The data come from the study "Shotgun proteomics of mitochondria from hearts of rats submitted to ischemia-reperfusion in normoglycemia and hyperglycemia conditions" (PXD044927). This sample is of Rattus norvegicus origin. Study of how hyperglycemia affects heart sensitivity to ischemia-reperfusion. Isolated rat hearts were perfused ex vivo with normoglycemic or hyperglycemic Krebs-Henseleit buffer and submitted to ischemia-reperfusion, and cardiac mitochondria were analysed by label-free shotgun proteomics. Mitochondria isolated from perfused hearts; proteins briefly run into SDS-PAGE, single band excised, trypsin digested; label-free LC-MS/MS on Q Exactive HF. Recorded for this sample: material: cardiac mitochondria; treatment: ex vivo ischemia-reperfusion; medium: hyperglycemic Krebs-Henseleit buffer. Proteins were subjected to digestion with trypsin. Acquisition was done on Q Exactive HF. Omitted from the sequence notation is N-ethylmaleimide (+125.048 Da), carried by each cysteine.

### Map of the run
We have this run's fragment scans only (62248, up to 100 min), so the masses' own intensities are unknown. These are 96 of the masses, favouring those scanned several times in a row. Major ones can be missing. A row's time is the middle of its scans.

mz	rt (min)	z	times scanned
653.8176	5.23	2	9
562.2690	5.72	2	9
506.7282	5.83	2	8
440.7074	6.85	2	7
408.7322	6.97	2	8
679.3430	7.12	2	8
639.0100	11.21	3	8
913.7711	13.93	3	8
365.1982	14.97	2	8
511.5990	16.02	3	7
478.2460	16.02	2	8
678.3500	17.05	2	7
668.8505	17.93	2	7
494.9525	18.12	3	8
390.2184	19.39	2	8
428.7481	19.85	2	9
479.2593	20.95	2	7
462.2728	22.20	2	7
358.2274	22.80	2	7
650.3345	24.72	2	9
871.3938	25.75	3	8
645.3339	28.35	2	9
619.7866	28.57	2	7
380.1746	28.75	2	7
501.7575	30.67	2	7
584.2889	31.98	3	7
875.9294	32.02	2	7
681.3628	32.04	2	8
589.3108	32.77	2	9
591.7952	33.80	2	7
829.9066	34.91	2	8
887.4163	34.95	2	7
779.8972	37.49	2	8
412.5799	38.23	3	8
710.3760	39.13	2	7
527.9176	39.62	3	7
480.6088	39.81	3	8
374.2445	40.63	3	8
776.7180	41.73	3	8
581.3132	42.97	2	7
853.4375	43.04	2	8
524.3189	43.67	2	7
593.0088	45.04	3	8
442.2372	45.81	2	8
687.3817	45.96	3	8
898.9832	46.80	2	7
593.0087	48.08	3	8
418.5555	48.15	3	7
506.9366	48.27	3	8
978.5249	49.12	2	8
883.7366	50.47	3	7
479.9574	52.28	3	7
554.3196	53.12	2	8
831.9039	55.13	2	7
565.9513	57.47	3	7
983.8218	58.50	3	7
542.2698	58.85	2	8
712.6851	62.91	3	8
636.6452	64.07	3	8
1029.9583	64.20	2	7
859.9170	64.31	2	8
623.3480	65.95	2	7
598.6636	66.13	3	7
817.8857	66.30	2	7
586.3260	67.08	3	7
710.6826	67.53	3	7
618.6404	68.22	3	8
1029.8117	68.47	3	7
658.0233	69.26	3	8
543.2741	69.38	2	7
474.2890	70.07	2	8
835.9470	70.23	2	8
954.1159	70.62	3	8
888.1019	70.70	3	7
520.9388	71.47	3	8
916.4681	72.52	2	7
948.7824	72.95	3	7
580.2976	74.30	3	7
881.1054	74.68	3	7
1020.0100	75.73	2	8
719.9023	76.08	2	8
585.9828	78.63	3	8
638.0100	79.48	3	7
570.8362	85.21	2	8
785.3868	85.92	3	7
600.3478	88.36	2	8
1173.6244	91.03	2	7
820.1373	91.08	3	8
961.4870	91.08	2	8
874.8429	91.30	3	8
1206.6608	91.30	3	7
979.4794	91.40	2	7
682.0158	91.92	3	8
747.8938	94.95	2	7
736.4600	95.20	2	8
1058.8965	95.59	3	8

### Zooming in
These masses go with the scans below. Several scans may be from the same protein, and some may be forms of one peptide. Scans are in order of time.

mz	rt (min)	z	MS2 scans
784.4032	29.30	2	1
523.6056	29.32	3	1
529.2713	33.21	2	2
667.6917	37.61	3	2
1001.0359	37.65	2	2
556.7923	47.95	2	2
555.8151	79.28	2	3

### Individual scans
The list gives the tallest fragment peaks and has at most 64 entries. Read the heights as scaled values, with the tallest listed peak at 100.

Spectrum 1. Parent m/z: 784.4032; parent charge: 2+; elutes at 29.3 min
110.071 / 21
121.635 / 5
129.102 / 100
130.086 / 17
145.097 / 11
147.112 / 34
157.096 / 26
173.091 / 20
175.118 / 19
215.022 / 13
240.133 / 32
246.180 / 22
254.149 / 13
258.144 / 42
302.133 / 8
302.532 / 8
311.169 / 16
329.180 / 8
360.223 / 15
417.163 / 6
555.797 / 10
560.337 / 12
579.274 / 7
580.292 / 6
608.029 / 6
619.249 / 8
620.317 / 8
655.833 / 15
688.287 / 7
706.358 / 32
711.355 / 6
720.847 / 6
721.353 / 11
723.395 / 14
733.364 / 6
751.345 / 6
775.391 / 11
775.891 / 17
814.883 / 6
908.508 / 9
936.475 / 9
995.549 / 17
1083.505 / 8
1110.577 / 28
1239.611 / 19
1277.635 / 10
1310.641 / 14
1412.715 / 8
ID: GVTAEDSGKYSINVK [confident, 99%]
From: Myomesin 2 (Myom2, A0A8I6AC90)
Peak annotations: a2 (129.102) | y1-17 (130.086) | int. TA-28 (145.097) | y1 (147.112) | b2 (157.096) | int. TA (173.091) | b3-18 (240.133) | y2 (246.180) | b3 (258.144) | int. TAE (302.133) | b4-18 (311.169) | b4 (329.180) | y3 (360.223) | int. TAED (417.163) | y10^2+ (555.797) | y5 (560.337) | y11^2+ (620.317) | y12^2+ (655.833) | y13^2+ (706.358) | b14^2+ (711.355) | y6 (723.395) | p-18^2+ (775.391) | p-17^2+ (775.891) | y8 (908.508) | y9 (995.549) | y10 (1110.577) | y11 (1239.611) | y12 (1310.641)

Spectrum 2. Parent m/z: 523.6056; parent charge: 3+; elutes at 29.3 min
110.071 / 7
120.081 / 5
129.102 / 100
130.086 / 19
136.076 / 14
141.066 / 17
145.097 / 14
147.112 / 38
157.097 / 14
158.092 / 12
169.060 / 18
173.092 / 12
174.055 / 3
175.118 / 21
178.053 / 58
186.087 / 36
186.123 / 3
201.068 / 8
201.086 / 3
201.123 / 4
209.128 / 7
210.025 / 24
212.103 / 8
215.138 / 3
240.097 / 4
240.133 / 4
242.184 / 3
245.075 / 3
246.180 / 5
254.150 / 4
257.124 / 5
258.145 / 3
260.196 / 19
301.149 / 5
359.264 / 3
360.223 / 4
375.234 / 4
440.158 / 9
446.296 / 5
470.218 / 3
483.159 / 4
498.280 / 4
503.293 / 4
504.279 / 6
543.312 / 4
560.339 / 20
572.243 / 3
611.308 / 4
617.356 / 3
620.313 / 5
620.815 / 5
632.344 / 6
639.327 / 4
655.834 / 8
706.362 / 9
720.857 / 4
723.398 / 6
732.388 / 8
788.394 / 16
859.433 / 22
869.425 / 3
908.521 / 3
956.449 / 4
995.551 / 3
ID: GVTAEDSGKYSINVK with an M+1 precursor [confident, 99%]
From: Myomesin 2 (Myom2, A0A8I6AC90)
Peak annotations: a2 (129.102) | y1-17 (130.086) | Y immonium (136.076) | y1 (147.112) | b2 (157.097) | b3-18 (240.133) | y2 (246.180) | b3 (258.145) | y3 (360.223) | y9^2+ (498.280) | y5-17 (543.312) | y5 (560.339) | y11-18^2+ (611.308) | y11^2+ (620.313) | y11^2+ 13C (620.815) | y12^2+ (655.834) | y13^2+ (706.362) | y6 (723.398) | y8 (908.521) | y9 (995.551)

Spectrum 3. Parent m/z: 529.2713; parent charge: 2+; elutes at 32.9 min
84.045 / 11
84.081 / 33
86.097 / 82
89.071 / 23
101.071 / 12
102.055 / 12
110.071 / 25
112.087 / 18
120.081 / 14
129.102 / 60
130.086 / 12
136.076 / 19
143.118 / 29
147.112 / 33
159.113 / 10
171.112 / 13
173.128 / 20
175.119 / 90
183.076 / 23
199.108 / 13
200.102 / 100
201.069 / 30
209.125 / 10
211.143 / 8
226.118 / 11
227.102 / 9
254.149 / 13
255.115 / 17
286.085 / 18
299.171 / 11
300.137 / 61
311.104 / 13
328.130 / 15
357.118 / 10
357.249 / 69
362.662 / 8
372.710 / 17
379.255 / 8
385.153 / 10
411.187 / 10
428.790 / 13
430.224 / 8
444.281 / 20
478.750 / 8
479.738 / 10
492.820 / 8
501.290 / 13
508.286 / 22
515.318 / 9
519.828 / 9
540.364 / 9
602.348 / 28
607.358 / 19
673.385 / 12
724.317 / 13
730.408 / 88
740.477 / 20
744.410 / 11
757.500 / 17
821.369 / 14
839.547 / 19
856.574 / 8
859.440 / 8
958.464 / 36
ID: VCGASASPLK [confident, 99%]
From: Myomesin 2 (Myom2, A0A8I6AC90)
Peak annotations: K-17 immonium (84.081) | L/I immonium (86.097) | y1-18 (129.102) | y1-17 (130.086) | y1 (147.112) | a2 (300.137) | b2 (328.130) | y3 (357.249) | b3 (385.153) | y4 (444.281) | y9^2+ (479.738) | y5 (515.318) | y6 (602.348) | y7 (673.385) | y8 (730.408) | y9 (958.464)

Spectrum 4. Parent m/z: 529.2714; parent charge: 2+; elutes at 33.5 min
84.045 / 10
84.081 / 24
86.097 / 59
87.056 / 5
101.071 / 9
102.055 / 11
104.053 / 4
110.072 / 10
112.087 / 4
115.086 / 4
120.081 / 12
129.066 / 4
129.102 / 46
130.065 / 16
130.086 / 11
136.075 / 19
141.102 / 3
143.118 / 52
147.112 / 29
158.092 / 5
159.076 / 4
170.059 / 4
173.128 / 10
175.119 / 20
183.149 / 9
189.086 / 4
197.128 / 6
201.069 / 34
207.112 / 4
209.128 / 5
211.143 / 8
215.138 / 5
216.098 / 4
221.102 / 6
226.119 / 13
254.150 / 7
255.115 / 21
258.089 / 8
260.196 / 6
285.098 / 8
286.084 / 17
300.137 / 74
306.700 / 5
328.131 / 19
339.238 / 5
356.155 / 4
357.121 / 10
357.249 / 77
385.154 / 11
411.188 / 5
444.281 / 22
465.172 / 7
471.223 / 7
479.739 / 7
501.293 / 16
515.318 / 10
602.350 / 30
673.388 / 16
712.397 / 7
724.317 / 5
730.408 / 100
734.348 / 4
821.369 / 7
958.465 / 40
The same precursor as scan 3. Recurring here: scan 3's y3, y4, y5, y6, y7, y8, y9 and y9^2+.
ID: VCGASASPLK [confident, 99%]
From: Myomesin 2 (Myom2, A0A8I6AC90)
Peak annotations: K-17 immonium (84.081) | L/I immonium (86.097) | int. GA-28 (101.071) | int. GA (129.066) | y1-18 (129.102) | y1-17 (130.086) | y1 (147.112) | int. AS (159.076) | int. PL-28 (183.149) | int. PL (211.143) | int. GAS (216.098) | int. CG-28 (258.089) | y2 (260.196) | int. CG (286.084) | a2 (300.137) | b2 (328.131) | y3-18 (339.238) | int. CGA (357.121) | y3 (357.249) | b3 (385.154) | y4 (444.281) | y9-17^2+ (471.223) | y9^2+ (479.739) | y5 (515.318) | y6 (602.350) | y7 (673.388) | y8-18 (712.397) | y8 (730.408) | y9 (958.465)

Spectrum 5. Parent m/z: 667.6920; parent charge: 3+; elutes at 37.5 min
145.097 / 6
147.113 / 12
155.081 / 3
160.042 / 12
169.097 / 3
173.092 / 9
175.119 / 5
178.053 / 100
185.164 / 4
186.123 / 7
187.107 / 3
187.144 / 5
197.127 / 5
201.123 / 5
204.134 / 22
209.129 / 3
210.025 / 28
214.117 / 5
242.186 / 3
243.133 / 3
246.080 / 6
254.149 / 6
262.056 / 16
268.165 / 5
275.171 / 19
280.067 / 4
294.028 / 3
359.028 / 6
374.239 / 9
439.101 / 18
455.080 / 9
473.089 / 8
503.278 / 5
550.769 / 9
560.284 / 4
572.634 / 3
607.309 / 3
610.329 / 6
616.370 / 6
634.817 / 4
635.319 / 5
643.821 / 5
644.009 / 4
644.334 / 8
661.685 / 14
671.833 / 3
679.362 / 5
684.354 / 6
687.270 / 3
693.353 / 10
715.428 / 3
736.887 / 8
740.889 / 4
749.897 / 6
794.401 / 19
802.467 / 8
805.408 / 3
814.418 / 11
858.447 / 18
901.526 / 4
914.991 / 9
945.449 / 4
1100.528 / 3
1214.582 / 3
ID: ATLKDDRGQDVSVLEVAGK [confident, 99%]
From: Myomesin 2 (Myom2, A0A8I6AC90)
Peak annotations: a2 (145.097) | y1 (147.113) | b2-18 (155.081) | b2 (173.092) | y2-18 (186.123) | y2-17 (187.107) | y2 (204.134) | int. LK (242.186) | int. LE (243.133) | b3-18 (268.165) | y3 (275.171) | y4 (374.239) | y5 (503.278) | b10^2+ (550.769) | y16^3+ (572.634) | y17^3+ (610.329) | y6 (616.370) | b12-18^2+ (634.817) | b12-18^2+ 13C (635.319) | b12^2+ (643.821) | y18^3+ (644.009) | p-18^3+ (661.685) | b13-18^2+ (684.354) | b13^2+ (693.353) | y7 (715.428) | y14^2+ (736.887) | b14-18^2+ (740.889) | b14^2+ (749.897) | y15^2+ (794.401) | y8 (802.467) | b15-18^2+ (805.408) | b15^2+ (814.418) | y16^2+ (858.447) | y9 (901.526) | y17^2+ (914.991) | b10 (1100.528)

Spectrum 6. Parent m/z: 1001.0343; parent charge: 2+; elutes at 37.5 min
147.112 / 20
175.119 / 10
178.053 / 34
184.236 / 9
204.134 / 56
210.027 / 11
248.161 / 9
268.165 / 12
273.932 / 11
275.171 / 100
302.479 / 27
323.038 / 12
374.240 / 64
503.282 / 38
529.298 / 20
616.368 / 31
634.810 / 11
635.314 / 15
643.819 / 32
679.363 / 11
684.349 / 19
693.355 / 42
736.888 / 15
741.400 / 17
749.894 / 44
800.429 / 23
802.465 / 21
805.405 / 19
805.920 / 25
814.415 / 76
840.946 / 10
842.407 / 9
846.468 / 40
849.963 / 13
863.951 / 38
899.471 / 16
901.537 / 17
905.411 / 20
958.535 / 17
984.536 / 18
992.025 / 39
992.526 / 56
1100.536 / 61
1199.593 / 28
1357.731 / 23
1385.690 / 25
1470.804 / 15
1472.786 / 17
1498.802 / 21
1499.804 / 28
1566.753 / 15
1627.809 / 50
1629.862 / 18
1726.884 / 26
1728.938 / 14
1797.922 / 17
Same neutral mass as scan 5, in a different charge state and at about the same time. The peaks in common include that scan's y2, y3, y4, y5, y6, y8, y9 and y14^2+.
ID: ATLKDDRGQDVSVLEVAGK [confident, 99%]
From: Myomesin 2 (Myom2, A0A8I6AC90)
Peak annotations: y1 (147.112) | y2 (204.134) | b3-18 (268.165) | y3 (275.171) | y4 (374.240) | y5 (503.282) | b5 (529.298) | y6 (616.368) | b12-18^2+ (634.810) | b12-17^2+ (635.314) | b12^2+ (643.819) | y13^2+ (679.363) | b13-18^2+ (684.349) | b13^2+ (693.355) | y14^2+ (736.888) | b14^2+ (749.894) | b7 (800.429) | y8 (802.465) | b15-18^2+ (805.405) | b15^2+ (814.415) | b16^2+ (863.951) | b17^2+ (899.471) | y9 (901.537) | p-18^2+ (992.025) | p-17^2+ (992.526) | b10 (1100.536) | b11 (1199.593) | y13 (1357.731) | b13 (1385.690) | y14 (1472.786) | b14 (1498.802) | b14 13C (1499.804) | b15 (1627.809) | b16 (1726.884) | b17 (1797.922)

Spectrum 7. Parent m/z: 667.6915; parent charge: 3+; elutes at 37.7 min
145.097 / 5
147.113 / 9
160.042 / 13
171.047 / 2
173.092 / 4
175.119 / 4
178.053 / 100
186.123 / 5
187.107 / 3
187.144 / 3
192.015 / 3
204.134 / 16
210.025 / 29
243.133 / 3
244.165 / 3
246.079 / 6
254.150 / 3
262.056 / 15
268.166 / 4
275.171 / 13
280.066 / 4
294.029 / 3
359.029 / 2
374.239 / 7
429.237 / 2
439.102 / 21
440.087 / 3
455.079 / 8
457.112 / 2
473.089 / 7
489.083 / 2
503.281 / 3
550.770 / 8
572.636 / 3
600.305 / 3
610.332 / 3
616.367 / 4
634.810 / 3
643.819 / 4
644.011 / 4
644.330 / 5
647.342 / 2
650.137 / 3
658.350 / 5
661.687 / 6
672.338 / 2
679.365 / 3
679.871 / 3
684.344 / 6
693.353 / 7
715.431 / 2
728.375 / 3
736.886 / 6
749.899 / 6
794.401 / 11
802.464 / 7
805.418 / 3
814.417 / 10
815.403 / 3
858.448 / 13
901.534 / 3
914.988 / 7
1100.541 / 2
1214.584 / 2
The same neutral mass as scan 6, in a different charge state and at about the same time. Recurring here: that scan's y2, y3, y4, y5, y6, y8, y9 and y14^2+.
ID: ATLKDDRGQDVSVLEVAGK [confident, 99%]
From: Myomesin 2 (Myom2, A0A8I6AC90)
Peak annotations: a2 (145.097) | y1 (147.113) | b2 (173.092) | y2-18 (186.123) | y2-17 (187.107) | y2 (204.134) | int. LE (243.133) | b3-18 (268.166) | y3 (275.171) | y4 (374.239) | int. SVLE (429.237) | y5 (503.281) | b10^2+ (550.770) | y16^3+ (572.636) | b11^2+ (600.305) | y17^3+ (610.332) | y6 (616.367) | b12-18^2+ (634.810) | b12^2+ (643.819) | y18^3+ (644.011) | b6 (644.330) | p-18^3+ (661.687) | b13-18^2+ (684.344) | b13^2+ (693.353) | y7 (715.431) | y14-17^2+ (728.375) | y14^2+ (736.886) | b14^2+ (749.899) | y15^2+ (794.401) | y8 (802.464) | b15-18^2+ (805.418) | b15^2+ (814.417) | y16^2+ (858.448) | y9 (901.534) | y17^2+ (914.988) | b10 (1100.541)

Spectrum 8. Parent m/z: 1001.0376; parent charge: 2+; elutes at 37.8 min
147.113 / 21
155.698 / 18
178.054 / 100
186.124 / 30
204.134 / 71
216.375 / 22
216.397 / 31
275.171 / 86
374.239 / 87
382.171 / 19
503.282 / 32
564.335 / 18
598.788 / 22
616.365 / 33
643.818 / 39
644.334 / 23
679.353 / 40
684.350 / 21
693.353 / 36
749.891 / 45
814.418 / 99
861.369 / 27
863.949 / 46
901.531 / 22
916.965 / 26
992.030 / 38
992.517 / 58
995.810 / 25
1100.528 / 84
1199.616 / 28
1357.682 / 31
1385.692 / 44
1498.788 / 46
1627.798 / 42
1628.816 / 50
Same neutral mass as scan 5, in a different charge state and at about the same time. Shared peaks include that scan's b15^2+, y1, y2, y3, y4, y5, y6 and y9.
ID: ATLKDDRGQDVSVLEVAGK [confident, 99%]
From: Myomesin 2 (Myom2, A0A8I6AC90)
Peak annotations: y1 (147.113) | y2-18 (186.124) | y2 (204.134) | y3 (275.171) | y4 (374.239) | y5 (503.282) | y6 (616.365) | b12^2+ (643.818) | b13-18^2+ (684.350) | b13^2+ (693.353) | b14^2+ (749.891) | b15^2+ (814.418) | b16^2+ (863.949) | y9 (901.531) | p-18^2+ (992.030) | p-17^2+ (992.517) | b10 (1100.528) | b13 (1385.692) | b14 (1498.788)

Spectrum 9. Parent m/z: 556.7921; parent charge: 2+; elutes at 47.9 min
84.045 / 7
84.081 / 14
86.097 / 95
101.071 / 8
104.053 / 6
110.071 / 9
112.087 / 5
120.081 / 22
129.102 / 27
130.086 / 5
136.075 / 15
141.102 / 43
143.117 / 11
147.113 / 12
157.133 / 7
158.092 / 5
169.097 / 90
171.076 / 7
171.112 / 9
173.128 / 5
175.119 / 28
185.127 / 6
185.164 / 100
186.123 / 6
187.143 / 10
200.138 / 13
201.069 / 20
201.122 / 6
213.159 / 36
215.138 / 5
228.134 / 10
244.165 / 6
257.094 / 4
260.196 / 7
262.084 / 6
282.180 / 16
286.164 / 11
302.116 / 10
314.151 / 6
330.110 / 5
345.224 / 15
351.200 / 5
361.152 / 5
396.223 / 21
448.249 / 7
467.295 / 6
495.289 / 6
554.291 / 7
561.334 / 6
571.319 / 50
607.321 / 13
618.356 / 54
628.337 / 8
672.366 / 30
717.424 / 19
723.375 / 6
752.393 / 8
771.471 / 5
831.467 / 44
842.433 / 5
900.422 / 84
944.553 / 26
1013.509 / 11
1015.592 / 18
ID: VLCTPEGIR [confident, 99%]
From: Myomesin 2 (Myom2, A0A8I6AC90)
Peak annotations: E-18 immonium (84.045) | L/I immonium (86.097) | R-17 immonium (112.087) | int. GI-28 (143.117) | y1-17 (158.092) | int. GI (171.112) | y1 (175.119) | a2 (185.164) | b2 (213.159) | y5^2+ (286.164) | int. CT-28 (302.116) | int. CT (330.110) | y3 (345.224) | y5-17 (554.291) | y5 (571.319) | y6 (672.366) | y7 (900.422) | y8 (1013.509)

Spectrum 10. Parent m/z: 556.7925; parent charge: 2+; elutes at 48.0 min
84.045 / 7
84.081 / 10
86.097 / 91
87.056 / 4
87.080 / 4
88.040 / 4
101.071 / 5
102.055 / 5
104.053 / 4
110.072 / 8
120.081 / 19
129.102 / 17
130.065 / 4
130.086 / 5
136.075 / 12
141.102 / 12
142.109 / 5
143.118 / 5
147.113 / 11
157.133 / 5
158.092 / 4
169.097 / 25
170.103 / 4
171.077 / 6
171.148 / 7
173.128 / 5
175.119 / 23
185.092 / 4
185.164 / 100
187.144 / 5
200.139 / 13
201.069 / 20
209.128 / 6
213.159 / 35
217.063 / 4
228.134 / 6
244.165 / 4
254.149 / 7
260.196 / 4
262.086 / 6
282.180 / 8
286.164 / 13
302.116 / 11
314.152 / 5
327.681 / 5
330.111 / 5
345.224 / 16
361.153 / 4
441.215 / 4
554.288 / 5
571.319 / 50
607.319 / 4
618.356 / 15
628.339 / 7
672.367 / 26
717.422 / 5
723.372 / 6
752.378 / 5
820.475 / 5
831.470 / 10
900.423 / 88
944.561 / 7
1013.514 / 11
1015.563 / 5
Same precursor as scan 9 and at about the same time. The peaks in common include that scan's b2, y1, y3, y5, y5^2+, y6, y7 and y8.
ID: VLCTPEGIR [confident, 99%]
From: Myomesin 2 (Myom2, A0A8I6AC90)
Peak annotations: E-18 immonium (84.045) | L/I immonium (86.097) | E immonium (102.055) | y1-17 (158.092) | y1 (175.119) | a2 (185.164) | b2 (213.159) | y5^2+ (286.164) | int. CT-28 (302.116) | y6-18^2+ (327.681) | int. CT (330.111) | y3 (345.224) | b3 (441.215) | y5-17 (554.288) | y5 (571.319) | y6 (672.367) | y7 (900.423) | y8 (1013.514)

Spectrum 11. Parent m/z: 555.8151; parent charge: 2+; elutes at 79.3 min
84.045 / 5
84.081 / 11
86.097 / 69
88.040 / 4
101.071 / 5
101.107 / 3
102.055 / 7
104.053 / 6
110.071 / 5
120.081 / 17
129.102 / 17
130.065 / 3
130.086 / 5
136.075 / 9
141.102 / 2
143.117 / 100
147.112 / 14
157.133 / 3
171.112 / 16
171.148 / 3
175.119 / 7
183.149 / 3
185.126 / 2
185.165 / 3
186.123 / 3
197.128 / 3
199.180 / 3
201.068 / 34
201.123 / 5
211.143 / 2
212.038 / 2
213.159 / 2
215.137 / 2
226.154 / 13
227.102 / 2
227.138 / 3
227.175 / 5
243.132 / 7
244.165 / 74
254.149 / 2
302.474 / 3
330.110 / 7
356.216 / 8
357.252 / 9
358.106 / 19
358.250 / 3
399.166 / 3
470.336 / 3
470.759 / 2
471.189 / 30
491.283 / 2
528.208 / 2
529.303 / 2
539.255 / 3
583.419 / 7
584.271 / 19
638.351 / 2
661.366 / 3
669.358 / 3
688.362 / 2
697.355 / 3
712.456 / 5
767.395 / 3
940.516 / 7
ID: GICELLIPK [confident, 99%]
From: Myomesin 2 (Myom2, A0A8I6AC90)
Peak annotations: E-18 immonium (84.045) | K-17 immonium (84.081) | L/I immonium (86.097) | K immonium (101.107) | E immonium (102.055) | y1-18 (129.102) | y1-17 (130.086) | a2 (143.117) | y1 (147.112) | b2 (171.112) | int. IP-28 (183.149) | int. LL-28 (199.180) | int. IP (211.143) | int. EL-28 (215.137) | y2-18 (226.154) | y2-17 (227.138) | int. LL (227.175) | int. EL (243.132) | y2 (244.165) | int. CE-28 (330.110) | int. ELL (356.216) | y3 (357.252) | int. CE (358.106) | b3 (399.166) | y4 (470.336) | y7^2+ (470.759) | int. ICE (471.189) | b4 (528.208) | y5 (583.419) | int. ICEL (584.271) | y6 (712.456) | y7 (940.516)

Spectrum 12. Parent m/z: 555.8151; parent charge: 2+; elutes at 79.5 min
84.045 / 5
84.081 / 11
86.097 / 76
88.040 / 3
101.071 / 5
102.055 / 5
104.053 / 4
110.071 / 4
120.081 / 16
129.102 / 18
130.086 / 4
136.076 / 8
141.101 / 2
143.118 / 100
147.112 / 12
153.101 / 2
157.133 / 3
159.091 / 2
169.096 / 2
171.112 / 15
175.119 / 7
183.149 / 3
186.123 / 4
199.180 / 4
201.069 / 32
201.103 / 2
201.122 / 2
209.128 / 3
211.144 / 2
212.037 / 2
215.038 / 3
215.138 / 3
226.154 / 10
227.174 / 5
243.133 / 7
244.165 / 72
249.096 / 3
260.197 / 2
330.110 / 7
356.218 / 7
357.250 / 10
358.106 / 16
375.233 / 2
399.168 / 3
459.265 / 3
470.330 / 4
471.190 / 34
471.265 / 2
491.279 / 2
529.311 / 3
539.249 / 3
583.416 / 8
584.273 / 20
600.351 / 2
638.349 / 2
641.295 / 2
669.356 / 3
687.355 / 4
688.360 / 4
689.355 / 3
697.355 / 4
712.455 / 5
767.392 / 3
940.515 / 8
Same precursor as scan 11 and at about the same time. Recurring here: scan 11's b3, y1, y2, y3, y4, y5, y6 and y7.
ID: GICELLIPK [confident, 99%]
From: Myomesin 2 (Myom2, A0A8I6AC90)
Peak annotations: E-18 immonium (84.045) | K-17 immonium (84.081) | L/I immonium (86.097) | E immonium (102.055) | y1-18 (129.102) | y1-17 (130.086) | a2 (143.118) | y1 (147.112) | b2-18 (153.101) | b2 (171.112) | int. IP-28 (183.149) | int. LL-28 (199.180) | int. IP (211.144) | int. EL-28 (215.138) | y2-18 (226.154) | int. LL (227.174) | int. EL (243.133) | y2 (244.165) | int. CE-28 (330.110) | int. ELL (356.218) | y3 (357.250) | int. CE (358.106) | b3 (399.168) | y4 (470.330) | int. ICE (471.190) | y5 (583.416) | int. ICEL (584.273) | b5 (641.295) | y6 (712.455) | y7 (940.515)

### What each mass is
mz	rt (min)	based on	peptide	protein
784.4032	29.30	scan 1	GVTAEDSGKYSINVK	Myom2
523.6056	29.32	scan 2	GVTAEDSGKYSINVK with an M+1 precursor	Myom2
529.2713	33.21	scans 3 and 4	VCGASASPLK	Myom2
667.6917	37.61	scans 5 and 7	ATLKDDRGQDVSVLEVAGK	Myom2
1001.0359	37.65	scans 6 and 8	ATLKDDRGQDVSVLEVAGK	Myom2
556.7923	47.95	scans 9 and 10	VLCTPEGIR	Myom2
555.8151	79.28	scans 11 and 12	GICELLIPK	Myom2

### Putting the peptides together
- Scans 1, 2, 3, 4, 5, 6, 7, 8, 9, 10, 11 and 12: 5 peptides of Myomesin 2 (Myom2, A0A8I6AC90). These scans cover residues 1241-1249, 1260-1278, 1290-1308 and 1467-1481 of its 1523 residues.